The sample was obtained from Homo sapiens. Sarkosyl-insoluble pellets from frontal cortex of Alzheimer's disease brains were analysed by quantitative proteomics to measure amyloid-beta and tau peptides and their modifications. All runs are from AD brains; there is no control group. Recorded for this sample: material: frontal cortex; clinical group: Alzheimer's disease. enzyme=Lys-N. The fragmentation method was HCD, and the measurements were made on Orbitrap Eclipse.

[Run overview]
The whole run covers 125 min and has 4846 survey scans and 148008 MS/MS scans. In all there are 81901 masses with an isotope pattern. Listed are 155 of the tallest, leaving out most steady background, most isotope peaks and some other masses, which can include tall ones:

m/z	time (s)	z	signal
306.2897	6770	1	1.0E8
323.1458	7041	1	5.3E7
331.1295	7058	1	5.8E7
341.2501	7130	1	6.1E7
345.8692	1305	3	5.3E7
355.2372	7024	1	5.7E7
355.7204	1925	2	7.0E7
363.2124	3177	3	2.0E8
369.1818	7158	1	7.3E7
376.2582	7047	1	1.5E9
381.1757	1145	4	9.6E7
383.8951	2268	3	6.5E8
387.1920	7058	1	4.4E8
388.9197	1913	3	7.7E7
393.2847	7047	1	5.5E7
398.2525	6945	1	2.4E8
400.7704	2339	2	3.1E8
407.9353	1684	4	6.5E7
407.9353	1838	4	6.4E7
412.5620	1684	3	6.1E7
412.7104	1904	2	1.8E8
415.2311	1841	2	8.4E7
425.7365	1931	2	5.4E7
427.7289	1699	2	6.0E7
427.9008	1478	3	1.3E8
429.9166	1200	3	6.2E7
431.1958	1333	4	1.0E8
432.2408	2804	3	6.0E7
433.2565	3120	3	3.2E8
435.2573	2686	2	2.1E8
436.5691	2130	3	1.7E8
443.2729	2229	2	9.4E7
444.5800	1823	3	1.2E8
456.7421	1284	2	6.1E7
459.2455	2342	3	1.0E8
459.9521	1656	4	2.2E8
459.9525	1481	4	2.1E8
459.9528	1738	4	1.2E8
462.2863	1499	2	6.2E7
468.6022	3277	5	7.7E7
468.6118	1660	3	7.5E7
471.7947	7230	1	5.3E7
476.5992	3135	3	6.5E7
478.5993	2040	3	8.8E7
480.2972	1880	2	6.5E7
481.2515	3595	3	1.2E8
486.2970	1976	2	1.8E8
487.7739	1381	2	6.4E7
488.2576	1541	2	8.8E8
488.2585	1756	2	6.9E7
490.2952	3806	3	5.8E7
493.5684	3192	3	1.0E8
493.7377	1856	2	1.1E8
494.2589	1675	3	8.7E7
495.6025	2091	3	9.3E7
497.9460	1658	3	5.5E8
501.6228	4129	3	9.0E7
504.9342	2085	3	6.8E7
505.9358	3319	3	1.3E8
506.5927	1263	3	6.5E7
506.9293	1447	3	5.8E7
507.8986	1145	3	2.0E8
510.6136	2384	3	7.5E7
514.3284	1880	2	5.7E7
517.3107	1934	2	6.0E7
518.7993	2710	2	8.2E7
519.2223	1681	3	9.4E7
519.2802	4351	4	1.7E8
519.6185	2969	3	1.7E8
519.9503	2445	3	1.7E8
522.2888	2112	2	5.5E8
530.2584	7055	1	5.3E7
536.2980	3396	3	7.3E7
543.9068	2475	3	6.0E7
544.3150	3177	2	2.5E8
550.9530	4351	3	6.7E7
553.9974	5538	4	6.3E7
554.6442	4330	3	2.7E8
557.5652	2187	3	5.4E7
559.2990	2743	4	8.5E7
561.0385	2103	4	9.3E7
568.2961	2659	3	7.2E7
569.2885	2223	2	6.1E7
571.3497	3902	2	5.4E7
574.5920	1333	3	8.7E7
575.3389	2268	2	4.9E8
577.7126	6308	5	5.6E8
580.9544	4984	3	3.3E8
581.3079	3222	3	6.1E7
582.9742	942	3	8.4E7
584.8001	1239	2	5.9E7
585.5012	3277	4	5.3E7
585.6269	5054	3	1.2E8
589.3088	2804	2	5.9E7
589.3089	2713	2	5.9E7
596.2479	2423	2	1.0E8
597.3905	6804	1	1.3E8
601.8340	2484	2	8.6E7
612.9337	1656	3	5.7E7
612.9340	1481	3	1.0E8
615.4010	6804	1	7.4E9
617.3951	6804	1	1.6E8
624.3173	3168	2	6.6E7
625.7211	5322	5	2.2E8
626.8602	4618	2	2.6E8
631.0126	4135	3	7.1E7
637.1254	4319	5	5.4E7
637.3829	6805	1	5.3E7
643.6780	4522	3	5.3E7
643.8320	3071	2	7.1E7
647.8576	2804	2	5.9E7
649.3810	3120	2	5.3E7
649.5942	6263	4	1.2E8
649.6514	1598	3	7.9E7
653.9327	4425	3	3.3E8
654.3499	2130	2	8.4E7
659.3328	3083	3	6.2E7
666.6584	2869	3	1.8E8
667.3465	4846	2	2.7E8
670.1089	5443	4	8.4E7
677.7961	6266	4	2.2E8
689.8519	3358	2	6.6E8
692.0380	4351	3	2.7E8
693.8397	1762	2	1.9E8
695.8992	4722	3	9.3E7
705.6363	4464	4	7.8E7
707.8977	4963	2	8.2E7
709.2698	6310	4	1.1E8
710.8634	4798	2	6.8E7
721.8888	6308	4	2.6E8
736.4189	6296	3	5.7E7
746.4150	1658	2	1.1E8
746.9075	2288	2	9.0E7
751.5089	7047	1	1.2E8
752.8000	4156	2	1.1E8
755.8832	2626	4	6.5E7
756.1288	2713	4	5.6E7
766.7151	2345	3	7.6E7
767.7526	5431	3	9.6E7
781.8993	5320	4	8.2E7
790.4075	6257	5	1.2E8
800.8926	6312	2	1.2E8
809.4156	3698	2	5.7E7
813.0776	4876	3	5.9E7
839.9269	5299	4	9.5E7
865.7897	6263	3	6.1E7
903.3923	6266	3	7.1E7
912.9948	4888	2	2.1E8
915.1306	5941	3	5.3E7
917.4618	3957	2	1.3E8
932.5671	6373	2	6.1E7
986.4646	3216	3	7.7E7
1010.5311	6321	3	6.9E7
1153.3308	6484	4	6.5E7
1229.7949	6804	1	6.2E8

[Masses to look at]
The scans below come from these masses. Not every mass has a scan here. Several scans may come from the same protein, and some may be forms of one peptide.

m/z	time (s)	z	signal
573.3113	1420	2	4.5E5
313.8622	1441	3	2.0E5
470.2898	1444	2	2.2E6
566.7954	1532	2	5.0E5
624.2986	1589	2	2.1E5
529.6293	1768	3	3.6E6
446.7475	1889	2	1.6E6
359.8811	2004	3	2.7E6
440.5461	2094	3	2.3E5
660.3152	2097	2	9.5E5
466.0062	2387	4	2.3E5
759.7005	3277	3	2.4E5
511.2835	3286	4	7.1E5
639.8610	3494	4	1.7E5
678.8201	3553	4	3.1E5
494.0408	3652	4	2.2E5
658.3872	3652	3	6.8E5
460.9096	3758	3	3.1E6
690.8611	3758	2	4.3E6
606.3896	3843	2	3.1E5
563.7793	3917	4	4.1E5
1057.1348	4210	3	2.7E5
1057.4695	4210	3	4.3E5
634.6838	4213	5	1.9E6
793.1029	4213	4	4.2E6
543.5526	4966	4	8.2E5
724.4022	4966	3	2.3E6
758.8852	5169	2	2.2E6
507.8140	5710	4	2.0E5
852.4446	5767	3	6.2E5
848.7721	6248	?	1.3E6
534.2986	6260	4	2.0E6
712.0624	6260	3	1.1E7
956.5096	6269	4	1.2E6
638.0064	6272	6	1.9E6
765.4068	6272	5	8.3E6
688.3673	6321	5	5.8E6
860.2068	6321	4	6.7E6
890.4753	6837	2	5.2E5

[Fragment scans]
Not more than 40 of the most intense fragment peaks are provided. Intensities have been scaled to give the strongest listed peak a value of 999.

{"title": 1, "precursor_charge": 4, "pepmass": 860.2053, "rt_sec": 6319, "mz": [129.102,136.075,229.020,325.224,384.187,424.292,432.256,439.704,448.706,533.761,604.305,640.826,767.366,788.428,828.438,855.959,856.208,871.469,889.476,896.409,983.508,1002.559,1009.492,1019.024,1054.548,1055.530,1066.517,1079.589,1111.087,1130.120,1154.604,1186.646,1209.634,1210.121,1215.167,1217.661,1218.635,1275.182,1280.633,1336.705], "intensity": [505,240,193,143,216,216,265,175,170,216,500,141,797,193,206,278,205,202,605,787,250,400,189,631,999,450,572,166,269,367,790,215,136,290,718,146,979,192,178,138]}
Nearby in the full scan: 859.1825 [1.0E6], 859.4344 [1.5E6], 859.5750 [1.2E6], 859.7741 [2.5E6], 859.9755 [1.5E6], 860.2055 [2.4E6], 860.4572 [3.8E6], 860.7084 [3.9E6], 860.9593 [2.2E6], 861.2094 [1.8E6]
Call: KPVVYSNTIQSLAAIVRAMDTLGIEYGDKER
Confidence: 99%
Close rivals: none found
Protein: Guanine nucleotide-binding protein G(o) subunit alpha (GNAO1, P09471)
Annotation: Imm-Y (136.075), b(3) (325.224), y(6)²⁺ (384.187), b(4) (424.292), y(3) (432.256), y(7)-H2O²⁺ (439.704), y(7)²⁺ (448.706), y(9)²⁺ (533.761), y(5) (604.305), y(11)²⁺ (640.826), y(6) (767.366), b(7) (788.428), prec-NH3⁴⁺ (855.959), prec-NH3⁴⁺ iso1 (856.208), b(8)-H2O (871.469), b(8) (889.476), y(7) (896.409), y(17)²⁺ (983.508), b(9) (1002.559), y(8) (1009.492), y(18)²⁺ (1019.024), y(19)²⁺ (1054.548), y(9) (1066.517), b(20)²⁺ (1079.589), y(20)²⁺ (1111.087), b(21)²⁺ (1130.120), y(21)²⁺ (1154.604), b(22)²⁺ (1186.646), y(22)-H2O²⁺ (1209.634), y(22)-NH3²⁺ (1210.121), b(23)²⁺ (1215.167), b(11) (1217.661), y(22)²⁺ (1218.635), y(23)²⁺ (1275.182), y(11) (1280.633)

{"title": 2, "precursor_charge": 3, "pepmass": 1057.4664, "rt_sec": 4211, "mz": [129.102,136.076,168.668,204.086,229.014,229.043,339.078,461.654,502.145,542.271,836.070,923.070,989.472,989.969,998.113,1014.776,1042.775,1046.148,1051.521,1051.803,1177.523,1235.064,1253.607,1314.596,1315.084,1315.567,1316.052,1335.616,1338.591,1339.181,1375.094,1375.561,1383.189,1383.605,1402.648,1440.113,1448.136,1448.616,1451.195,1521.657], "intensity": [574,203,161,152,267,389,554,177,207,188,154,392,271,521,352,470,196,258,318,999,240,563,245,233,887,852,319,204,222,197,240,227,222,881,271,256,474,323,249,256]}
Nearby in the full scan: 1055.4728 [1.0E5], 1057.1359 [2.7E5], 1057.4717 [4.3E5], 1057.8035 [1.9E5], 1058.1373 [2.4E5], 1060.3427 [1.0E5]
Call: KFEHC[Carbamidomethyl]NFNDVTTRLREN[Deamidated]ELTYYC[Carbamidomethyl]C[Carbamidomethyl]
Confidence: 50%
Close rivals: KFEHC[Carbamidomethyl]NFN[Deamidated]DVTTRLRENELTYYC[Carbamidomethyl]C[Carbamidomethyl], probability 15%; KFEHC[Carbamidomethyl]N[Deamidated]FNDVTTRLRENELTYYC[Carbamidomethyl]C[Carbamidomethyl], probability 15%
Too few site-determining ions to place the modification firmly.
Protein: CD59 glycoprotein (CD59, P13987), if the peptide is right
Annotation (first sequence): Imm-Y (136.076), y(2) (339.078), y(3) (502.145), b(4) (542.271), y(15)²⁺ (989.969), y(23)³⁺ (1014.776), prec-NH3³⁺ (1051.803), y(19)²⁺ (1235.064), b(20)²⁺ (1253.607), y(20)²⁺ (1315.084), y(21)-NH3²⁺ (1375.094), b(11)-NH3 (1375.561), y(21)²⁺ (1383.605), y(22)²⁺ (1448.136), y(11) (1521.657)

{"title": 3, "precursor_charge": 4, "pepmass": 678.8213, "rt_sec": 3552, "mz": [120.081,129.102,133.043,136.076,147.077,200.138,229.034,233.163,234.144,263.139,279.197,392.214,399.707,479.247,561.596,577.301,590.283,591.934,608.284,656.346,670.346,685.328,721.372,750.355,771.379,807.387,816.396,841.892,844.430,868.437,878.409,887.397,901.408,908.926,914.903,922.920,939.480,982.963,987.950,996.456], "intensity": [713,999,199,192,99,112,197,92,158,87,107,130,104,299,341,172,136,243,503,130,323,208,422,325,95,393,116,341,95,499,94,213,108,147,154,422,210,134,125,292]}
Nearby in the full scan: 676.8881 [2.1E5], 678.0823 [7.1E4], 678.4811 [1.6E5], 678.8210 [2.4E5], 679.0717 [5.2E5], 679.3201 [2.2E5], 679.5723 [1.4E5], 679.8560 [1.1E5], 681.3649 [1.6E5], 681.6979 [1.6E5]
Call: KEQGQNLARQWC[Carbamidomethyl]NC[Carbamidomethyl]AFLESSAKS
Confidence: 99%
Close rivals: none found
Protein: Ras-related protein Rap-1A (RAP1A, P62834)
Annotation: Imm-F (120.081), Imm-C(cam) (133.043), AK internal (200.138), y(2) (234.144), y(4) (392.214), b(7)²⁺ (399.707), y(5) (479.247), b(10)²⁺ (577.301), y(6)-H2O (590.283), b(14)³⁺ (591.934), y(6) (608.284), b(11)²⁺ (670.346), b(6) (685.328), y(7) (721.372), b(12)²⁺ (750.355), b(13)²⁺ (807.387), y(8) (868.437), b(14)-H2O²⁺ (878.409), b(14)²⁺ (887.397), b(15)²⁺ (922.920), y(9) (939.480), b(16)-NH3²⁺ (987.950), b(16)²⁺ (996.456)

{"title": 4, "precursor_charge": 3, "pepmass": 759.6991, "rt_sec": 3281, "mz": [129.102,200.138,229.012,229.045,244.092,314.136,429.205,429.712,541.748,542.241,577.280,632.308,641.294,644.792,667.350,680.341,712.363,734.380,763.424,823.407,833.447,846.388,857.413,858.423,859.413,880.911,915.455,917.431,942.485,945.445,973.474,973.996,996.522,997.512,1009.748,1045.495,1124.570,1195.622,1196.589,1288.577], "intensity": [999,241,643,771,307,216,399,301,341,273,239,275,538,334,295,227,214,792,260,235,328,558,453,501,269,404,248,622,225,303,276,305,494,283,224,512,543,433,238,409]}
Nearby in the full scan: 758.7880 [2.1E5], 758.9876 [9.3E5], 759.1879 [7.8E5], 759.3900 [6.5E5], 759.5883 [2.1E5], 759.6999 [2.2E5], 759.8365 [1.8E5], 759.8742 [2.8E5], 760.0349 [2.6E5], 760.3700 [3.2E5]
Call: [Acetyl]-TSTGKDGGAQHAQYVGPYRLE
Confidence: 90%
Close rivals: none found
Protein: Serine/threonine-protein kinase BRSK2 (BRSK2, Q8IWQ3)
Annotation: b(3)-H2O (314.136), b(11)²⁺ (541.748), b(13)²⁺ (641.294), y(6) (734.380), y(15)²⁺ (823.407), y(7) (833.447), y(16)²⁺ (880.911), a(10) (917.431), b(10) (945.445), y(18)²⁺ (973.474), y(8) (996.522), y(9) (1124.570), y(10) (1195.622)

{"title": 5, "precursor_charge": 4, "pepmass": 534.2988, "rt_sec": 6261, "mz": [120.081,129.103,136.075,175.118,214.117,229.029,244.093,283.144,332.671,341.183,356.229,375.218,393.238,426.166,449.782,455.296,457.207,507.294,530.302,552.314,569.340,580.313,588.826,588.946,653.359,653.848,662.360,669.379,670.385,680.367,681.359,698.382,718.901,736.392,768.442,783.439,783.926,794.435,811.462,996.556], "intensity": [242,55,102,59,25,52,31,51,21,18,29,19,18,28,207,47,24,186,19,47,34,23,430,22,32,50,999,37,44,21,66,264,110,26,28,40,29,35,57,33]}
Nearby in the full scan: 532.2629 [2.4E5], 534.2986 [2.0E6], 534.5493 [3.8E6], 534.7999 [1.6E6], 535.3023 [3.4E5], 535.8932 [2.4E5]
Call: KINVNEIFYDLVRQINR
Confidence: 99%
Close rivals: none found
Protein: Ras-related protein Rap-1A (RAP1A, P62834) (or a close relative)
Annotation: Imm-F (120.081), Imm-Y (136.075), y(1) (175.118), NV internal (214.117), NE internal (244.093), b(6)-NH3²⁺ (341.183), b(3) (356.229), y(6)²⁺ (393.238), FYD internal (426.166), y(7)²⁺ (449.782), b(4) (455.296), y(8)²⁺ (507.294), y(4) (530.302), b(5)-NH3 (552.314), b(5) (569.340), y(9)-NH3²⁺ (580.313), y(9)²⁺ (588.826), y(10)-H2O²⁺ (653.359), y(10)-NH3²⁺ (653.848), y(10)²⁺ (662.360), y(5)-NH3 (669.379), a(6) (670.385), b(6)-H2O (680.367), b(6)-NH3 (681.359), b(6) (698.382), y(11)²⁺ (718.901), y(6)-NH3 (768.442), b(7)-NH3 (794.435), b(7) (811.462), y(8)-NH3 (996.556)

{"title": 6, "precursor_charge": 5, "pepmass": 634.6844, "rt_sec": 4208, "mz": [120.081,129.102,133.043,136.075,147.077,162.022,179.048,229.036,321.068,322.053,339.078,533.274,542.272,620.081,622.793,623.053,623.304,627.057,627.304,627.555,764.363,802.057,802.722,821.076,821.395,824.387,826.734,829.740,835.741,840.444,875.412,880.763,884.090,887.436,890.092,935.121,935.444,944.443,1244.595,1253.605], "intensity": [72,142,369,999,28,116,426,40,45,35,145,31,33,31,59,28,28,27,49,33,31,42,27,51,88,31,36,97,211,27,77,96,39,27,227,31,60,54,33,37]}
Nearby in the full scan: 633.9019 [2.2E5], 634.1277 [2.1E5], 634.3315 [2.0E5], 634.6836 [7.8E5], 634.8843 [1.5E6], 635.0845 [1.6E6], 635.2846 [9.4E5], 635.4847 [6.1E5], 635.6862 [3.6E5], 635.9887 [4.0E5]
Call: KFEHC[Carbamidomethyl]NFNDVTTRLRENELTYYC[Carbamidomethyl]C[Carbamidomethyl]
Confidence: 90%
Close rivals: none found
Protein: CD59 glycoprotein (CD59, P13987)
Annotation: Imm-F (120.081), Imm-C(cam) (133.043), Imm-Y (136.075), y(1) (179.048), y(2)-H2O (321.068), y(2) (339.078), b(4) (542.272), b(18)³⁺ (764.363), b(19)³⁺ (802.057), b(20)³⁺ (835.741), b(21)³⁺ (890.092), b(22)³⁺ (944.443), b(20)-NH3²⁺ (1244.595)

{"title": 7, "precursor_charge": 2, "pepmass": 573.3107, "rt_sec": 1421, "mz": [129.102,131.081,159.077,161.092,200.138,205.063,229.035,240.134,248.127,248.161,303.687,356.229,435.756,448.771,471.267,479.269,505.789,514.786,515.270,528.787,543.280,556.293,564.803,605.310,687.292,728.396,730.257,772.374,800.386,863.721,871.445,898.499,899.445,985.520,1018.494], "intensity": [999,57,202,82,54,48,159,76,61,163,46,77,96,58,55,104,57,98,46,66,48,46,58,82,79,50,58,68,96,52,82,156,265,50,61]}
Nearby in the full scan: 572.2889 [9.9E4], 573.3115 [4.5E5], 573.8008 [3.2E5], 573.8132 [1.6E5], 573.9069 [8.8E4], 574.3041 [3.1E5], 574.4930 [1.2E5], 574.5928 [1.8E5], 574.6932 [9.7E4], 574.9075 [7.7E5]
Call: KNLKEDGISAA
Confidence: 99%
Close rivals: none found
Protein: Guanine nucleotide-binding protein G(o) subunit alpha (GNAO1, P09471)
Annotation: y(2) (161.092), y(3) (248.127), b(3) (356.229), b(10)²⁺ (528.787), prec-NH3²⁺ (564.803), b(6) (728.396), b(8) (898.499)

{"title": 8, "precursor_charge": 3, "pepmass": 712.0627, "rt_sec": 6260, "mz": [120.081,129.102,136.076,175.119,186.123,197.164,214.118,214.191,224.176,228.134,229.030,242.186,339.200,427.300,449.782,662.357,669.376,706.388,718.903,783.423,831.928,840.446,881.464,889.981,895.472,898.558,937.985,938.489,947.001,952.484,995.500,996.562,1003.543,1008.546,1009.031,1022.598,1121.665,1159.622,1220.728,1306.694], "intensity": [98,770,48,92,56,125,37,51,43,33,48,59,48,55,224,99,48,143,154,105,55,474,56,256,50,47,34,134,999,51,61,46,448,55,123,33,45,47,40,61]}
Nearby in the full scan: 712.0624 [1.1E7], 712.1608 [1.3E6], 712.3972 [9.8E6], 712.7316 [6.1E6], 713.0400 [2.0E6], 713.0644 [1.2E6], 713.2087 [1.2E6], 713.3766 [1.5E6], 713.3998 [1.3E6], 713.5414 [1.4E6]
The same neutral mass as scan 5, at another charge and at about the same time. Recurring here: scan 5's y(1), y(7)²⁺, y(10)²⁺ and y(11)²⁺.
Call: KINVNEIFYDLVRQINR
Confidence: 99%
Close rivals: none found
Protein: Ras-related protein Rap-1A (RAP1A, P62834) (or a close relative)
Annotation: Imm-F (120.081), Imm-Y (136.076), y(1) (175.119), NV-CO internal (186.123), NV internal (214.118), a(2) (214.191), b(2)-H2O (224.176), IN internal (228.134), b(2) (242.186), b(3)-NH3 (339.200), y(7)²⁺ (449.782), y(10)²⁺ (662.357), y(5)-NH3 (669.376), prec-NH3³⁺ (706.388), y(11)²⁺ (718.903), y(12)²⁺ (783.423), y(13)-NH3²⁺ (831.928), y(13)²⁺ (840.446), y(14)-NH3²⁺ (881.464), y(14)²⁺ (889.981), y(7) (898.558), y(15)-NH3²⁺ (938.489), y(15)²⁺ (947.001), y(8)-NH3 (996.562), y(16)²⁺ (1003.543), y(9)-NH3 (1159.622), y(10)-NH3 (1306.694)

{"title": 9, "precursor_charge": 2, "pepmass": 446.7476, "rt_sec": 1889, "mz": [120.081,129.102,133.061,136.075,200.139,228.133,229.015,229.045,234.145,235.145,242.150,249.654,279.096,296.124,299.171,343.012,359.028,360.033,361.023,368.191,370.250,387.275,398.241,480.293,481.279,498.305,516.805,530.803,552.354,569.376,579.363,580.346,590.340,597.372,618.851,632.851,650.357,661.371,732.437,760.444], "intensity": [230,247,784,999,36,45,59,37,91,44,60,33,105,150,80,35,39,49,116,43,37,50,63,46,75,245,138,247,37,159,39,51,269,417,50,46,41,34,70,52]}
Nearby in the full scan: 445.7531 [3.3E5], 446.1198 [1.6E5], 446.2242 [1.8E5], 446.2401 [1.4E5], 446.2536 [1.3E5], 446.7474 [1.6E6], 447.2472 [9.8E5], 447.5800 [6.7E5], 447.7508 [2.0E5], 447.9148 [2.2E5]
Call: KAGLQVYN
Confidence: 99%
Close rivals: none found
Protein: CD59 glycoprotein (CD59, P13987)
Annotation: y(1) (133.061), Imm-Y (136.075), b(2) (200.139), QV internal (228.133), LQ internal (242.150), b(5)²⁺ (249.654), y(2)-NH3 (279.096), y(2) (296.124), GLQ internal (299.171), b(4) (370.250), GLQV internal (398.241), b(5)-H2O (480.293), b(5)-NH3 (481.279), b(5) (498.305), a(6) (569.376), b(6)-H2O (579.363), b(6)-NH3 (580.346), b(6) (597.372), a(7) (732.437), b(7) (760.444)

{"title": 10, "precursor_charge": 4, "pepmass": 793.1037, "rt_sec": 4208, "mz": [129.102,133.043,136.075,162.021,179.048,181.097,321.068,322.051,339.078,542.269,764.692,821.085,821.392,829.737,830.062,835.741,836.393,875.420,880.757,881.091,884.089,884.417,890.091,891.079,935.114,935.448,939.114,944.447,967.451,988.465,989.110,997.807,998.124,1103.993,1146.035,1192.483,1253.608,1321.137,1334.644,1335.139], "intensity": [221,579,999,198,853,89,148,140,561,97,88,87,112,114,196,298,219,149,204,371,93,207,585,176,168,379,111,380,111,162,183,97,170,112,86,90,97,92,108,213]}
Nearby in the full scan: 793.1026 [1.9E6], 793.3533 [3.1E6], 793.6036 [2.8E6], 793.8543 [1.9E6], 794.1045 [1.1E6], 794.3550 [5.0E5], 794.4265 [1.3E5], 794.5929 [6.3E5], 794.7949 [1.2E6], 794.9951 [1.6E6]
The same neutral mass as scan 6, at another charge and at about the same time. Recurring here: scan 6's b(4), b(20)³⁺, b(21)³⁺, b(22)³⁺, y(1) and y(2).
Call: KFEHC[Carbamidomethyl]NFNDVTTRLRENELTYYC[Carbamidomethyl]C[Carbamidomethyl]
Confidence: 90%
Close rivals: none found
Protein: CD59 glycoprotein (CD59, P13987)
Annotation: Imm-C(cam) (133.043), Imm-Y (136.075), y(1) (179.048), y(2)-H2O (321.068), y(2) (339.078), b(4) (542.269), b(20)³⁺ (835.741), b(21)³⁺ (890.091), b(22)³⁺ (944.447), y(17)²⁺ (1103.993), b(18)²⁺ (1146.035), b(9) (1192.483), b(21)²⁺ (1334.644), b(21)²⁺ iso1 (1335.139)

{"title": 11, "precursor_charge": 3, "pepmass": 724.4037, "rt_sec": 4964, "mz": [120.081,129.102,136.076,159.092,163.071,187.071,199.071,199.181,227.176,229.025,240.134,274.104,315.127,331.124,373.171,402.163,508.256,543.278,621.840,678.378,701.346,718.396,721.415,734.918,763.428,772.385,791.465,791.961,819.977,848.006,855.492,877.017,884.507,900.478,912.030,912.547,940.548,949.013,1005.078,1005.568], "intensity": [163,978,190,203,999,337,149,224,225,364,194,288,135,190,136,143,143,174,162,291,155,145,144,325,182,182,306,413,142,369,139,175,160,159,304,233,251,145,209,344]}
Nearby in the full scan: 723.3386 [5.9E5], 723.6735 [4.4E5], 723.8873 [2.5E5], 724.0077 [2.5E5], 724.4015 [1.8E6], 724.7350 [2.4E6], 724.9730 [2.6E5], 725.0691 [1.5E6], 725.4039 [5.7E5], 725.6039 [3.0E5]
Call: KEDGISAAKDVKLLLLGAGESG
Confidence: 99%
Close rivals: none found
Protein: Guanine nucleotide-binding protein G(o) subunit alpha (GNAO1, P09471)
Annotation: y(2) (163.071), GE internal (187.071), LL-CO internal (199.181), LL internal (227.176), b(2)-H2O (240.134), y(3)-H2O (274.104), GAGE internal (315.127), y(4)-H2O (331.124), b(3) (373.171), y(5)-H2O (402.163), b(10)²⁺ (508.256), b(5) (543.278), b(12)²⁺ (621.840), b(13)²⁺ (678.378), b(7) (701.346), prec-H2O³⁺ (718.396), b(14)²⁺ (734.918), b(8) (772.385), b(15)²⁺ (791.465), b(15)²⁺ iso1 (791.961), b(16)²⁺ (848.006), b(9) (900.478), b(18)²⁺ (912.030), b(19)²⁺ (940.548), y(20)-NH3²⁺ (949.013), b(20)²⁺ (1005.078)

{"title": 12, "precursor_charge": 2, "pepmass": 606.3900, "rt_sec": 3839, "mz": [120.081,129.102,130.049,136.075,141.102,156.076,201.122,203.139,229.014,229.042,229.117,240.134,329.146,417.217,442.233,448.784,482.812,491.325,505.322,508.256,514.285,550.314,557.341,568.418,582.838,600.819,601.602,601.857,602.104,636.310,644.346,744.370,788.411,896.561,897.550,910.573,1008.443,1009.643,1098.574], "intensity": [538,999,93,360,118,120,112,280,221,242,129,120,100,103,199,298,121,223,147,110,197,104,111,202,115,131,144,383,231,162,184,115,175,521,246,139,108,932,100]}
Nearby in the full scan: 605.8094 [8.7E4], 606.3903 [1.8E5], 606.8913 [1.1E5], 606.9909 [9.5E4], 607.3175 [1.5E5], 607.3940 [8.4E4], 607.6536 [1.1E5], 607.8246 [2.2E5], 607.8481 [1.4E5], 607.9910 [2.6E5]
Call: KKVIVGGVDLLA
Confidence: 90%
Close rivals: none found
Protein: Kinesin-like protein KIF3A (KIF3A, Q9Y496)
Annotation: y(2) (203.139), GGVD internal (329.146), b(9)²⁺ (448.784), b(10)²⁺ (505.322), b(5) (568.418), b(9) (896.561), b(10) (1009.643)

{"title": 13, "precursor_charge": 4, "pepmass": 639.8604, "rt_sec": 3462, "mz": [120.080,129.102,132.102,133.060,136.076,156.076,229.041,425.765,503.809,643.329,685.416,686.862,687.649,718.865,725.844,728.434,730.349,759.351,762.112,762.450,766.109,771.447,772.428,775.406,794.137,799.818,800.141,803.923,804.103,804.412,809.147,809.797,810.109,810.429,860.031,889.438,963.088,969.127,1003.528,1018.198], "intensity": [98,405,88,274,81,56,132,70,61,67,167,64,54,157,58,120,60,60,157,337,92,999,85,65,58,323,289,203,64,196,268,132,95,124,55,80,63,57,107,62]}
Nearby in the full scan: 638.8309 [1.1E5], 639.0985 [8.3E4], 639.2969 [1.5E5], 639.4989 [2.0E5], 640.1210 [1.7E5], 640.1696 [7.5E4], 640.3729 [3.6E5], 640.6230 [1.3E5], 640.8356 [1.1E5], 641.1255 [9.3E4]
Call: none found

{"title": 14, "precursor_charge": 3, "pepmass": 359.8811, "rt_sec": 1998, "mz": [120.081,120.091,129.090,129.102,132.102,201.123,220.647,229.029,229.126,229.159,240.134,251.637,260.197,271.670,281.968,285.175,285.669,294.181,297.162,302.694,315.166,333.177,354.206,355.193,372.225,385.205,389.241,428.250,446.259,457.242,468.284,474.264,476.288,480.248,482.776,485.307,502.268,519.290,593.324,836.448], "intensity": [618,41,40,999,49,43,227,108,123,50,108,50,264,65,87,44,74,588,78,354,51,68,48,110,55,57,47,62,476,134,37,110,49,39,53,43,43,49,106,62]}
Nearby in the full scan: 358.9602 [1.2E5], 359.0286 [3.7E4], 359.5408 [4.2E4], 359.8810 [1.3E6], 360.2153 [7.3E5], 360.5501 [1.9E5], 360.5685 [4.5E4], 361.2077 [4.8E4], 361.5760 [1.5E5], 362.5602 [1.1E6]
Call: KKDLFGEKI
Confidence: 99%
Close rivals: none found
Protein: Guanine nucleotide-binding protein G(o) subunit alpha (GNAO1, P09471)
Annotation: Imm-F (120.081), b(2)²⁺ (129.102), y(1) (132.102), y(2) (260.197), GEK internal (315.166), prec-NH3³⁺ (354.206), b(3)-NH3 (355.193), b(3) (372.225), y(3) (389.241), y(4)-H2O (428.250), y(4) (446.259), b(4)-NH3 (468.284), b(4) (485.307), y(5) (593.324)

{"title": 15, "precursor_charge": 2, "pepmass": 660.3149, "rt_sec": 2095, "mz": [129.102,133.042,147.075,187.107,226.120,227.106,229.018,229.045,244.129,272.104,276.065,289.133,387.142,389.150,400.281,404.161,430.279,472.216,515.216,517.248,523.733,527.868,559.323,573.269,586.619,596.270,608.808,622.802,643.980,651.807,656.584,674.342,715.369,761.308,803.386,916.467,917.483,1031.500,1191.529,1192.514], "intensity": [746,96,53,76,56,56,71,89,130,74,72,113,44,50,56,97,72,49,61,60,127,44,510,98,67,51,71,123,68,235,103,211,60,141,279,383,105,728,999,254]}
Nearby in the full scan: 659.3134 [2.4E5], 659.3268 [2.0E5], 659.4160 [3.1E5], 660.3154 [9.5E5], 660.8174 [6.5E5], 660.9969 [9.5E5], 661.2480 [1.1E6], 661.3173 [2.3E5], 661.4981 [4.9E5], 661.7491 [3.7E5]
Call: KC[Carbamidomethyl]DLEDERVVG
Confidence: 99%
Close rivals: none found
Protein: Ras-related protein Rap-1A (RAP1A, P62834) (or a close relative)
Annotation: Imm-C(cam) (133.042), b(2)-NH3 (272.104), C[Carbamidomethyl]D internal (276.065), b(2) (289.133), C[Carbamidomethyl]DL internal (389.150), b(3) (404.161), y(4) (430.279), b(8)-NH3²⁺ (515.216), b(4) (517.248), b(8)²⁺ (523.733), y(5) (559.323), b(9)²⁺ (573.269), y(10)²⁺ (596.270), b(10)²⁺ (622.802), prec-NH3²⁺ (651.807), y(6) (674.342), b(6) (761.308), y(7) (803.386), y(8) (916.467), y(9) (1031.500), y(10) (1191.529)

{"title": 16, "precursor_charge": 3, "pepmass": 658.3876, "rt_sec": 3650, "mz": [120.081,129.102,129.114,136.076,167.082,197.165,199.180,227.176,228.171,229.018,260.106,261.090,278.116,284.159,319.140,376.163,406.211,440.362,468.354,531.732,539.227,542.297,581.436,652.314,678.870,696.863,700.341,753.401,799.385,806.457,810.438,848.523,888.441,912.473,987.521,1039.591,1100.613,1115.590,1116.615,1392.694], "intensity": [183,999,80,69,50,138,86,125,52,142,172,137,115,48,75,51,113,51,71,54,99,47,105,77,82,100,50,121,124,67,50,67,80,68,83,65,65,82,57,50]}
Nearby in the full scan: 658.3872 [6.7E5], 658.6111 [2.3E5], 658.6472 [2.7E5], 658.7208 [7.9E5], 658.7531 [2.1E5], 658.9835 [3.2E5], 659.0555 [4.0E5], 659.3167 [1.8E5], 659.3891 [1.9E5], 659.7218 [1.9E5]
Call: KLLLLGAGESGKSTIVKQM
Confidence: 90%
Close rivals: none found
Protein: Guanine nucleotide-binding protein G(o) subunit alpha (GNAO1, P09471) (or a close relative)
Annotation: y(2)-H2O (260.106), y(2)-NH3 (261.090), y(2) (278.116), y(3) (406.211), a(4) (440.362), b(4) (468.354), b(5) (581.436), y(14)²⁺ (696.863), y(15)²⁺ (753.401), b(17)²⁺ (848.523)

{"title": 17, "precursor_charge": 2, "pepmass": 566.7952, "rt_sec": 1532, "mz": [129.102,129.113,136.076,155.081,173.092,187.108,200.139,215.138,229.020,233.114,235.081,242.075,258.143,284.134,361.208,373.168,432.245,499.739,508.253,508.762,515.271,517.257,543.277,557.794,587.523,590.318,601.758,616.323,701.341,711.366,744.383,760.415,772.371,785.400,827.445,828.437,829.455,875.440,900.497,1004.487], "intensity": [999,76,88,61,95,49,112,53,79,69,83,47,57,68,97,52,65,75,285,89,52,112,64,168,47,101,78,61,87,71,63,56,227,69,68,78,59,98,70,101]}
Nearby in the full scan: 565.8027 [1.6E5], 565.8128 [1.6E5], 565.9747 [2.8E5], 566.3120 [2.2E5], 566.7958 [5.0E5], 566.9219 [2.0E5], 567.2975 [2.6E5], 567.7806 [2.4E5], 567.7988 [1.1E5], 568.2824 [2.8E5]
Against scan 11, this peptide measures about 1038.61 Da lighter. The peaks in common include scan 11's b(3), b(5), b(7), b(8) and b(10)²⁺.
Call: KEDGISAAKDV
Confidence: 99%
Close rivals: none found
Protein: Guanine nucleotide-binding protein G(o) subunit alpha (GNAO1, P09471)
Annotation: y(2) (233.114), b(2) (258.143), y(3) (361.208), b(3) (373.168), y(4) (432.245), b(10)-NH3²⁺ (499.739), b(10)²⁺ (508.253), b(5) (543.277), prec-H2O²⁺ (557.794), y(6) (590.318), b(7) (701.341), a(8) (744.383), y(8) (760.415), b(8) (772.371), y(9) (875.440), y(10) (1004.487)

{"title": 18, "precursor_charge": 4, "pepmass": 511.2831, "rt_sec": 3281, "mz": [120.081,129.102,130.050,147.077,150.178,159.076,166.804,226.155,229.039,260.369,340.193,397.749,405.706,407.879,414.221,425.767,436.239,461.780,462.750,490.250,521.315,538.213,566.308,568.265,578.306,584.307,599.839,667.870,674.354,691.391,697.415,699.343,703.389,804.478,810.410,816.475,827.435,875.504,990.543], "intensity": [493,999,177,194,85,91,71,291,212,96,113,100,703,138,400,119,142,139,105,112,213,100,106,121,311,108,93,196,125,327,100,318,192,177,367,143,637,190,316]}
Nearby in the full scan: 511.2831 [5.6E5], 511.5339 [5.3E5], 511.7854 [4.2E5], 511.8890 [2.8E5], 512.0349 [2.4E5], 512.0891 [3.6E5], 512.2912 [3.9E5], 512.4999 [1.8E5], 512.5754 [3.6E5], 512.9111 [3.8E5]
Call: KARINEDPKDALLRQFQ
Confidence: 99%
Close rivals: none found
Protein: Kinesin-like protein KIF3A (KIF3A, Q9Y496)
Annotation: Imm-F (120.081), y(1)-NH3 (130.050), y(1) (147.077), PK internal (226.155), b(7)-NH3²⁺ (405.706), b(7)²⁺ (414.221), b(8)²⁺ (462.750), y(4) (578.306), b(10)²⁺ (584.307), y(10)-NH3²⁺ (599.839), y(5)-NH3 (674.354), y(5) (691.391), y(6) (804.478), b(7)-NH3 (810.410), b(7) (827.435), y(7) (875.504), y(8) (990.543)

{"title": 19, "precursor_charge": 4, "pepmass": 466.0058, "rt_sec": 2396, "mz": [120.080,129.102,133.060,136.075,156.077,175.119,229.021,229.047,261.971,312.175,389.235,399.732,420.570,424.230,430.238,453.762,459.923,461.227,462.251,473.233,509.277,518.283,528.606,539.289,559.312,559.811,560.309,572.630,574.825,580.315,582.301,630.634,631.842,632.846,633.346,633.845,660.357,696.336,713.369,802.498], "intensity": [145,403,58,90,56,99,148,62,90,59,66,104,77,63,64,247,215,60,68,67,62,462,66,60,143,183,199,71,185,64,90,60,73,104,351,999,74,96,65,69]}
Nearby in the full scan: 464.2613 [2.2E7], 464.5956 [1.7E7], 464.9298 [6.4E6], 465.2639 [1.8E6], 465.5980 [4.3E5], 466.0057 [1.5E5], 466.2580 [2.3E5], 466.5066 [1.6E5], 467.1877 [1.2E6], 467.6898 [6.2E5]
Call: KREQGNIEEAVRLYR
Confidence: 99%
Close rivals: none found
Protein: UDP-N-acetylglucosamine--peptide N-acetylglucosaminyltransferase 110 kDa subunit (OGT, O15294)
Annotation: Imm-Y (136.075), y(1) (175.119), y(7)²⁺ (453.762), y(8)-H2O²⁺ (509.277), y(8)²⁺ (518.283), y(9)²⁺ (574.825), b(5)-NH3 (582.301), y(10)²⁺ (631.842), y(11)²⁺ (660.357), b(6)-NH3 (696.336), b(6) (713.369)

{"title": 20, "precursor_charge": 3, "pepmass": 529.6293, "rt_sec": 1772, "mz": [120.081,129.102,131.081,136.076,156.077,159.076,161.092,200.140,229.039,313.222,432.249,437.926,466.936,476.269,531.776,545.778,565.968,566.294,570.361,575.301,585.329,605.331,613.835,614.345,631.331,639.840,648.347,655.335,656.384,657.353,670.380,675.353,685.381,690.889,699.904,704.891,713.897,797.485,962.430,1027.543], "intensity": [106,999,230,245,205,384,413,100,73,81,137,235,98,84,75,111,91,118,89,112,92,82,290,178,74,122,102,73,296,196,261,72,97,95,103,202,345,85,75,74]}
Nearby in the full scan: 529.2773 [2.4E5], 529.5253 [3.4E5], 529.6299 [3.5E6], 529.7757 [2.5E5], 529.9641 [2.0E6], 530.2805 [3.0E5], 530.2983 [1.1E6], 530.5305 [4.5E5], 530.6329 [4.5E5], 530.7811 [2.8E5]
Call: KAIEKNLKEDGISAA
Confidence: 99%
Close rivals: none found
Protein: Guanine nucleotide-binding protein G(o) subunit alpha (GNAO1, P09471)
Annotation: y(2) (161.092), b(2) (200.140), b(3) (313.222), b(5) (570.361), b(10)²⁺ (585.329), b(11)-NH3²⁺ (605.331), b(11)²⁺ (613.835), b(12)²⁺ (670.380), b(13)-H2O²⁺ (704.891), b(13)²⁺ (713.897), b(7) (797.485)

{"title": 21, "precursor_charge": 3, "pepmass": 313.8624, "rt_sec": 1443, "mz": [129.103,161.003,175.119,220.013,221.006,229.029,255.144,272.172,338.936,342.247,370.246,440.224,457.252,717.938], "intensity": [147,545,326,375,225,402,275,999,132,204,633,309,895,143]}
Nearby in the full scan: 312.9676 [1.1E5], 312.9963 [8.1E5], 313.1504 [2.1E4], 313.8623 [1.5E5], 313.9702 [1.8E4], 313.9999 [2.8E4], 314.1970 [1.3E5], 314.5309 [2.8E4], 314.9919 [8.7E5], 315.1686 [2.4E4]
Call: KAGLLGQPR
Confidence: 99%
Close rivals: none found
Protein: Mitochondrial import inner membrane translocase subunit Tim9 (TIMM9, Q9Y5J7)
Annotation: y(1) (175.119), y(2)-NH3 (255.144), y(2) (272.172), b(4) (370.246), y(4)-NH3 (440.224), y(4) (457.252)

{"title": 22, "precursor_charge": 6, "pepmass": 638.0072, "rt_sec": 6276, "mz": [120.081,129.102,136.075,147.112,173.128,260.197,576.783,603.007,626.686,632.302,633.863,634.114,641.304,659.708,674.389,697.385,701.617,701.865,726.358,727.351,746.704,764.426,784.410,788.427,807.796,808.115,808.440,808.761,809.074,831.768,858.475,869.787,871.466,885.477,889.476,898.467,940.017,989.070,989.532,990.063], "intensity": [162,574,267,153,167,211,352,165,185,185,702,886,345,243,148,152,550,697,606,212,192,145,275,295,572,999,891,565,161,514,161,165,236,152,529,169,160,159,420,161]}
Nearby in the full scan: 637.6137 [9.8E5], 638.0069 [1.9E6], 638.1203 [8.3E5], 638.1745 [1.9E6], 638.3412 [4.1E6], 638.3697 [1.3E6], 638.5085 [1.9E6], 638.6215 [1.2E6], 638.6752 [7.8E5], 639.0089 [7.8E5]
Relative to scan 1, this peptide measures about 385.21 Da heavier. Shared peaks include scan 1's b(7) and b(8). Moved by the same mass, divided by the ion's charge: scan 1's y(6)²⁺ to 576.783 (y(10)²⁺ here), y(7)²⁺ to 641.304 (y(11)²⁺ here), y(9)²⁺ to 726.358 (y(13)²⁺ here).
Call: KPVVYSNTIQSLAAIVRAMDTLGIEYGDKERKADA
Confidence: 90%
Close rivals: none found
Protein: Guanine nucleotide-binding protein G(o) subunit alpha (GNAO1, P09471)
Annotation: Imm-Y (136.075), y(10)²⁺ (576.783), y(11)-H2O²⁺ (632.302), y(11)²⁺ (641.304), b(6) (674.389), y(13)²⁺ (726.358), y(20)³⁺ (746.704), y(21)³⁺ (784.410), b(7) (788.427), y(23)³⁺ (831.768), b(8)-H2O (871.466), b(8) (889.476), y(25)³⁺ (898.467)

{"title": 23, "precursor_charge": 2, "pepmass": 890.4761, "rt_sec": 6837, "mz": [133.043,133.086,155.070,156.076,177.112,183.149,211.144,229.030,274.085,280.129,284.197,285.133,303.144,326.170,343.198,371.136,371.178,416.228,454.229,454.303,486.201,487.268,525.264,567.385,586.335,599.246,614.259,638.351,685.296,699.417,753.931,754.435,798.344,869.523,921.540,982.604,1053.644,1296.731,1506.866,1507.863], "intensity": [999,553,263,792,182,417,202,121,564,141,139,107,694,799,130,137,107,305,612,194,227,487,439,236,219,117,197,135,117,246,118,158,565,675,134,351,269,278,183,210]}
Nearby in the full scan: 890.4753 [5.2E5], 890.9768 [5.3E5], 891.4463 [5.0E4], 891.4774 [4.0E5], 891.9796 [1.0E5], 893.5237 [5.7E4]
Call: [Acetyl]-AC[Carbamidomethyl]PLDQAIGLLVAIFH
Confidence: 99%
Close rivals: none found
Protein: Protein S100-A6 (S100A6, P06703)
Annotation: Imm-C(cam) (133.043), y(1) (156.076), PL-CO internal (183.149), PL internal (211.144), b(2) (274.085), IGL internal (284.197), y(2)-H2O (285.133), y(2) (303.144), PLD internal (326.170), b(3) (371.136), y(3) (416.228), PLDQ internal (454.229), C[Carbamidomethyl]PLD internal (486.201), y(4) (487.268), PLDQA internal (525.264), y(5) (586.335), b(5) (599.246), PLDQAI internal (638.351), y(6) (699.417), y(14)²⁺ (753.931), y(14)²⁺ iso1 (754.435), b(7) (798.344), y(8) (869.523), y(9) (982.604), y(10) (1053.644), y(12) (1296.731), y(14) (1506.866), y(14) iso1 (1507.863)

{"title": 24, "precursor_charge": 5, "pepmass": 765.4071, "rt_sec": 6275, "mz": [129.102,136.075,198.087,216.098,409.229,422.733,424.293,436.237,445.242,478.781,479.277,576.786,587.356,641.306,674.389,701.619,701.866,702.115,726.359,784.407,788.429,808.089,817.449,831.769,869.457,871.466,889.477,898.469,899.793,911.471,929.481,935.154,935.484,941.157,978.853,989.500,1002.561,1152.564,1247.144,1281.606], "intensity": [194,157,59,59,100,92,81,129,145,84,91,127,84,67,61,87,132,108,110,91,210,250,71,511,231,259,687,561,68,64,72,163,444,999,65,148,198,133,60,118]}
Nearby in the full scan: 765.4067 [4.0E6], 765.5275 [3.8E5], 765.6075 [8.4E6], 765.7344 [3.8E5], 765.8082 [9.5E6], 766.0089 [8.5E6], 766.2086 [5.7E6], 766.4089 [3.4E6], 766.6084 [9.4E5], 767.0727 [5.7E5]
The same neutral mass as scan 22, at another charge and at about the same time. Shared peaks include scan 22's b(7), b(8), y(10)²⁺, y(11)²⁺, y(13)²⁺, y(21)³⁺, y(23)³⁺ and y(25)³⁺.
Call: KPVVYSNTIQSLAAIVRAMDTLGIEYGDKERKADA
Confidence: 90%
Close rivals: none found
Protein: Guanine nucleotide-binding protein G(o) subunit alpha (GNAO1, P09471)
Annotation: Imm-Y (136.075), NT-H2O internal (198.087), NT internal (216.098), y(7)²⁺ (409.229), b(4) (424.293), b(8)-H2O²⁺ (436.237), b(8)²⁺ (445.242), y(10)²⁺ (576.786), b(5) (587.356), y(11)²⁺ (641.306), b(6) (674.389), y(13)²⁺ (726.359), y(21)³⁺ (784.407), b(7) (788.429), y(22)³⁺ (808.089), y(7) (817.449), y(23)³⁺ (831.769), y(24)³⁺ (869.457), b(8)-H2O (871.466), b(8) (889.477), y(25)³⁺ (898.469), y(26)³⁺ (941.157), y(27)³⁺ (978.853), y(9) (989.500), b(9) (1002.561), y(10) (1152.564), y(23)²⁺ (1247.144), y(11) (1281.606)

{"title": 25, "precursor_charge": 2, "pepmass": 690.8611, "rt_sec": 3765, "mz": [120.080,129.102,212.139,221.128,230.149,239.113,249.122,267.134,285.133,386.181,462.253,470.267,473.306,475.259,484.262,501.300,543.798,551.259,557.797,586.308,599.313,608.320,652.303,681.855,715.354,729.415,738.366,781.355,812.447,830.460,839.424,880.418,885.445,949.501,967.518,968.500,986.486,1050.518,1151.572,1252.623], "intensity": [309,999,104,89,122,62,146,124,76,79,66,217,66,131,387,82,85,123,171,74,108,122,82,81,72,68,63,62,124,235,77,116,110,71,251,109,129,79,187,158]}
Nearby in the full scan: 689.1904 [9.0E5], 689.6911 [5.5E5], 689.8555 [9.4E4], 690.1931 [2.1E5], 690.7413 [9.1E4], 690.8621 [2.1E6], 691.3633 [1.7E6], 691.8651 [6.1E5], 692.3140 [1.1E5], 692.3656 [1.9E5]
Call: KTTGIVETHFTF
Confidence: 99%
Close rivals: none found
Protein: Guanine nucleotide-binding protein G(o) subunit alpha (GNAO1, P09471) (or a close relative)
Annotation: Imm-F (120.080), b(2)-H2O (212.139), b(2) (230.149), TH internal (239.113), y(2)-H2O (249.122), y(2) (267.134), HF internal (285.133), THF internal (386.181), a(5) (473.306), b(9)-H2O²⁺ (475.259), b(9)²⁺ (484.262), b(5) (501.300), y(4) (551.259), b(10)²⁺ (557.797), b(11)-H2O²⁺ (599.313), b(11)²⁺ (608.320), y(5) (652.303), prec-H2O²⁺ (681.855), b(7) (729.415), y(6) (781.355), b(8)-H2O (812.447), b(8) (830.460), y(7) (880.418), b(9)-H2O (949.501), b(9) (967.518), y(9) (1050.518), y(10) (1151.572), y(11) (1252.623)

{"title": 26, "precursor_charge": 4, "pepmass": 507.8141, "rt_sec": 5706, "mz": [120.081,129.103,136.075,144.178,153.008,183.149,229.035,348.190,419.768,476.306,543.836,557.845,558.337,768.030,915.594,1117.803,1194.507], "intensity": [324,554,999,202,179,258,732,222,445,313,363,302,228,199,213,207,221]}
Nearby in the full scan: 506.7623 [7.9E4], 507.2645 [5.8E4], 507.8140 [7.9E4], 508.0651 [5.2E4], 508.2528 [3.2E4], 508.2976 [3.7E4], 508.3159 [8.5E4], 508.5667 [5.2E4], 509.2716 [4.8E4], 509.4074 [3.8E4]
Call: KRLQIAQLYPISIFIKP
Confidence: 60%
Close rivals: none found
Protein: Disks large homolog 1 (DLG1, Q12959), if the peptide is right
Annotation: Imm-F (120.081), Imm-Y (136.075), SIF internal (348.190), b(7)²⁺ (419.768), b(8)²⁺ (476.306), b(9)²⁺ (557.845)

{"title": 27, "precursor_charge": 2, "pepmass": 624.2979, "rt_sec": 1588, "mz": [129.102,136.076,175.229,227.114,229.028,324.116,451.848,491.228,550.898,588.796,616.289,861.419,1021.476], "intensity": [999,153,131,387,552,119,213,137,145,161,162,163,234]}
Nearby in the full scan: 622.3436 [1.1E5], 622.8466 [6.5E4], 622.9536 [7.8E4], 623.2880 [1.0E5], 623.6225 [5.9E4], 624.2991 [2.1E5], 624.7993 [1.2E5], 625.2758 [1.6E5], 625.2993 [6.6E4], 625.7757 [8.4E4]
Call: KEELEQTYHA
Confidence: 90%
Close rivals: none found
Protein: Lamin-B1 (LMNB1, P20700)
Annotation: Imm-Y (136.076), y(2) (227.114), y(4) (491.228), y(7) (861.419), b(8) (1021.476)

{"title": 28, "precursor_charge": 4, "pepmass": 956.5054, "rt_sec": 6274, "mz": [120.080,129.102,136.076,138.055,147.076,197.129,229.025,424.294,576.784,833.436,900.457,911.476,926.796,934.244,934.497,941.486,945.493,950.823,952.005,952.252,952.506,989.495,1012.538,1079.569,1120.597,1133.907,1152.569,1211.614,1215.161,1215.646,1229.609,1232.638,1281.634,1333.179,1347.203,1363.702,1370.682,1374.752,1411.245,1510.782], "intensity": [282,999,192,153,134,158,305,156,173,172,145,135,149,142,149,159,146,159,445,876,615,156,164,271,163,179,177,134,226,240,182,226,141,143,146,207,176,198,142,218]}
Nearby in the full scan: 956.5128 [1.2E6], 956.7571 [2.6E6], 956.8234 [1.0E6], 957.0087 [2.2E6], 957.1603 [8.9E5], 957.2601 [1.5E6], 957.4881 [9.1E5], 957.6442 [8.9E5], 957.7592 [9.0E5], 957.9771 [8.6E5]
The same neutral mass as scan 24, at another charge and at about the same time. Recurring here: that scan's b(4), y(9), y(10) and y(10)²⁺.
Call: KPVVYSNTIQSLAAIVRAMDTLGIEYGDKERKADA
Confidence: 90%
Close rivals: none found
Protein: Guanine nucleotide-binding protein G(o) subunit alpha (GNAO1, P09471)
Annotation: Imm-Y (136.076), PV internal (197.129), b(4) (424.294), y(10)²⁺ (576.784), y(15)²⁺ (833.436), b(26)³⁺ (945.493), prec-H2O⁴⁺ (952.005), prec-NH3⁴⁺ (952.252), prec-NH3⁴⁺ iso1 (952.506), y(9) (989.495), y(28)³⁺ (1012.538), b(20)²⁺ (1079.569), y(31)³⁺ (1133.907), y(10) (1152.569), y(22)²⁺ (1211.614), b(23)²⁺ (1215.161), y(25)²⁺ (1347.203), y(26)²⁺ (1411.245)

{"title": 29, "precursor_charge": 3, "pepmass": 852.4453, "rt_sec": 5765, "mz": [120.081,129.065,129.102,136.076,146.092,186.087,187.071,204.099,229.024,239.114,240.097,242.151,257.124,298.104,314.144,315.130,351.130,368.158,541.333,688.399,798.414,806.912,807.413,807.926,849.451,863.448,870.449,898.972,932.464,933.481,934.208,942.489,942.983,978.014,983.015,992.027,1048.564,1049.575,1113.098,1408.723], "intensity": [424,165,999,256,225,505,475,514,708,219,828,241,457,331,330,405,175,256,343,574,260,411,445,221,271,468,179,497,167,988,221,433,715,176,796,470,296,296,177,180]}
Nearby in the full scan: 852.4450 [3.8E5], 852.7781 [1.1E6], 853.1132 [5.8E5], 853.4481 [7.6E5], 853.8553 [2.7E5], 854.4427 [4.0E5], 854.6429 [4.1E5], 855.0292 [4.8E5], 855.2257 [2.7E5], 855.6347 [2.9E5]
Call: KALEVFPEFAAAHSNLASVLQQQG
Confidence: 90%
Close rivals: none found
Protein: UDP-N-acetylglucosamine--peptide N-acetylglucosaminyltransferase 110 kDa subunit (OGT, O15294)
Annotation: Imm-F (120.081), y(2)-H2O (186.087), y(2)-NH3 (187.071), y(2) (204.099), LQ internal (242.151), QQ internal (257.124), y(3)-H2O (314.144), y(3)-NH3 (315.130), b(5) (541.333), b(6) (688.399), b(15)²⁺ (806.912), b(15)²⁺ iso1 (807.413), b(16)²⁺ (863.448), b(17)²⁺ (898.972), b(18)-H2O²⁺ (933.481), b(18)²⁺ (942.489), b(18)²⁺ iso1 (942.983), b(19)-H2O²⁺ (983.015), b(19)²⁺ (992.027), b(20)²⁺ (1048.564)

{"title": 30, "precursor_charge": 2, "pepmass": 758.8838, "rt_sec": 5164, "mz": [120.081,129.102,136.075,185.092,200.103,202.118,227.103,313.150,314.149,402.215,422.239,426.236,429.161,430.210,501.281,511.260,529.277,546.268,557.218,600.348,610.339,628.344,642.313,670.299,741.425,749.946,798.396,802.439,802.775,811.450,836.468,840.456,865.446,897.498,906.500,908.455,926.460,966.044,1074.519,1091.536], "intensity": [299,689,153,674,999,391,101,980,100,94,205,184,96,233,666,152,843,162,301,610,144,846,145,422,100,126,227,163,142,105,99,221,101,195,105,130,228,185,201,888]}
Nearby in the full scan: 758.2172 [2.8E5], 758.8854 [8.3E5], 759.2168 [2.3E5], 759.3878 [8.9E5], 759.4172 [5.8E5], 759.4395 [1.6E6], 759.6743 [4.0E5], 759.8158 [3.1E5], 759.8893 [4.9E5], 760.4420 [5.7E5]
Call: [Acetyl]-AAQIPESDQIKQF
Confidence: 90%
Close rivals: none found
Protein: Mitochondrial import inner membrane translocase subunit Tim9 (TIMM9, Q9Y5J7)
Annotation: Imm-F (120.081), b(2) (185.092), b(3) (313.150), y(3) (422.239), b(4) (426.236), PESD internal (429.161), y(9)²⁺ (546.268), PESDQ internal (557.218), PESDQI internal (670.299), y(7) (865.446), y(9) (1091.536)

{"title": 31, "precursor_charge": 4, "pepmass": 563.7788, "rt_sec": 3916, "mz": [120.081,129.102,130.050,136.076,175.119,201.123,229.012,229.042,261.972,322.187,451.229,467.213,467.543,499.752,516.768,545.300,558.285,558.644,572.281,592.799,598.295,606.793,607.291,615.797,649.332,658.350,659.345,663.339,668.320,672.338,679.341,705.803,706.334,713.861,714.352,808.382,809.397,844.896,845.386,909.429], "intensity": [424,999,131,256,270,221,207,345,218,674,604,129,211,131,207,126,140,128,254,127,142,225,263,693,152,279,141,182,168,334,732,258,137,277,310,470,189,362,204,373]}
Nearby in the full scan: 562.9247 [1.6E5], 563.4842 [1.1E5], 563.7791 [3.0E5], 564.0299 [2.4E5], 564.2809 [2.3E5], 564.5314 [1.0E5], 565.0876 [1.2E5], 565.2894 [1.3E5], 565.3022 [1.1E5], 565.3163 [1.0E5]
Call: KVDLENRC[Carbamidomethyl]QSLTEDLEFR
Confidence: 99%
Close rivals: none found
Protein: Lamin-B1 (LMNB1, P20700)
Annotation: Imm-F (120.081), y(1) (175.119), SL internal (201.123), y(2) (322.187), y(3) (451.229), b(9)²⁺ (572.281), b(10)-H2O²⁺ (606.793), b(10)-H2O²⁺ iso1 (607.291), b(10)²⁺ (615.797), b(11)-H2O²⁺ (663.339), b(11)²⁺ (672.338), y(5) (679.341), b(12)-H2O²⁺ (713.861), b(12)-NH3²⁺ (714.352), y(6) (808.382), b(14)²⁺ (844.896), y(7) (909.429)

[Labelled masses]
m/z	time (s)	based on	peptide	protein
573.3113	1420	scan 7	KNLKEDGISAA	GNAO1
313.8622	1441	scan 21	KAGLLGQPR	TIMM9
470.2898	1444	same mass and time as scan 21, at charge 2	KAGLLGQPR	TIMM9
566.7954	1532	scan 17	KEDGISAAKDV	GNAO1
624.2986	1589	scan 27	KEELEQTYHA	LMNB1
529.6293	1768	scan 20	KAIEKNLKEDGISAA	GNAO1
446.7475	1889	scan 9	KAGLQVYN	CD59
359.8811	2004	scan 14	KKDLFGEKI	GNAO1
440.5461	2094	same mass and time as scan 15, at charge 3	KC[Carbamidomethyl]DLEDERVVG	RAP1A (or a close relative)
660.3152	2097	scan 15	KC[Carbamidomethyl]DLEDERVVG	RAP1A (or a close relative)
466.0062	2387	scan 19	KREQGNIEEAVRLYR	OGT
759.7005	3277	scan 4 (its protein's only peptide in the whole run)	[Acetyl]-TSTGKDGGAQHAQYVGPYRLE	BRSK2 (rests on one peptide)
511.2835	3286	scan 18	KARINEDPKDALLRQFQ	KIF3A
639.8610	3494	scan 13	no label	-
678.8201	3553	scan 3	KEQGQNLARQWC[Carbamidomethyl]NC[Carbamidomethyl]AFLESSAKS	RAP1A
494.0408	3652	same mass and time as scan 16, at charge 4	KLLLLGAGESGKSTIVKQM	GNAO1 (or a close relative)
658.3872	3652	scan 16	KLLLLGAGESGKSTIVKQM	GNAO1 (or a close relative)
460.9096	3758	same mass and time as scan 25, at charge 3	KTTGIVETHFTF	GNAO1 (or a close relative)
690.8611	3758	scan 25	KTTGIVETHFTF	GNAO1 (or a close relative)
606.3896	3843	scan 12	KKVIVGGVDLLA	KIF3A
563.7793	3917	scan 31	KVDLENRC[Carbamidomethyl]QSLTEDLEFR	LMNB1
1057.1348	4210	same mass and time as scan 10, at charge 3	KFEHC[Carbamidomethyl]NFNDVTTRLRENELTYYC[Carbamidomethyl]C[Carbamidomethyl]	CD59
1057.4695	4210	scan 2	KFEHC[Carbamidomethyl]NFNDVTTRLREN[Deamidated]ELTYYC[Carbamidomethyl]C[Carbamidomethyl] (only a guess)	CD59, if the peptide is right
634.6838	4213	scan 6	KFEHC[Carbamidomethyl]NFNDVTTRLRENELTYYC[Carbamidomethyl]C[Carbamidomethyl]	CD59
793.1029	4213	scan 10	KFEHC[Carbamidomethyl]NFNDVTTRLRENELTYYC[Carbamidomethyl]C[Carbamidomethyl]	CD59
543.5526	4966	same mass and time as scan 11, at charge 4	KEDGISAAKDVKLLLLGAGESG	GNAO1
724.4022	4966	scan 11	KEDGISAAKDVKLLLLGAGESG	GNAO1
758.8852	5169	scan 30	[Acetyl]-AAQIPESDQIKQF	TIMM9
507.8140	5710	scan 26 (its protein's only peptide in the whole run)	KRLQIAQLYPISIFIKP (uncertain)	DLG1, if the peptide is right (rests on one peptide)
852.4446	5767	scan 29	KALEVFPEFAAAHSNLASVLQQQG	OGT
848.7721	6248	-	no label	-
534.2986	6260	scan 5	KINVNEIFYDLVRQINR	RAP1A (or a close relative)
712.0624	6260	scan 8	KINVNEIFYDLVRQINR	RAP1A (or a close relative)
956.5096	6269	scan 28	KPVVYSNTIQSLAAIVRAMDTLGIEYGDKERKADA	GNAO1
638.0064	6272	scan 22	KPVVYSNTIQSLAAIVRAMDTLGIEYGDKERKADA	GNAO1
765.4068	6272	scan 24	KPVVYSNTIQSLAAIVRAMDTLGIEYGDKERKADA	GNAO1
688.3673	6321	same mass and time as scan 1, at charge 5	KPVVYSNTIQSLAAIVRAMDTLGIEYGDKER	GNAO1
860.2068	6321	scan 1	KPVVYSNTIQSLAAIVRAMDTLGIEYGDKER	GNAO1
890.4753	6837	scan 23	[Acetyl]-AC[Carbamidomethyl]PLDQAIGLLVAIFH	S100A6

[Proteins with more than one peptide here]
- Scans 1, 7, 11, 14, 16, 17, 20, 22, 24, 25 and 28: 9 peptides of Guanine nucleotide-binding protein G(o) subunit alpha (GNAO1, P09471). These scans cover residues 17-53, 70-104, 181-192 and 271-279 of its 354 residues. 2 of the peptides could also come from a close relative.
- Scans 3, 5, 8 and 15: 3 peptides of Ras-related protein Rap-1A (RAP1A, P62834). These scans cover residues 117-167 of its 184 residues. 2 of the peptides could also come from a close relative.
- Scans 6, 9 and 10: 2 peptides of CD59 glycoprotein (CD59, P13987). These scans cover residues 55-62 and 66-89 of its 128 residues. Scan 2 may belong here too.
- Scans 12 and 18: 2 peptides of Kinesin-like protein KIF3A (KIF3A, Q9Y496). These scans cover residues 348-364 and 477-488 of its 699 residues.
- Scans 19 and 29: 2 peptides of UDP-N-acetylglucosamine--peptide N-acetylglucosaminyltransferase 110 kDa subunit (OGT, O15294). These scans cover residues 337-375 of its 1046 residues.
- Scans 21 and 30: 2 peptides of Mitochondrial import inner membrane translocase subunit Tim9 (TIMM9, Q9Y5J7). These scans cover residues 2-14 and 81-89 of its 89 residues.
- Scans 27 and 31: 2 peptides of Lamin-B1 (LMNB1, P20700). These scans cover residues 191-208 and 261-270 of its 586 residues.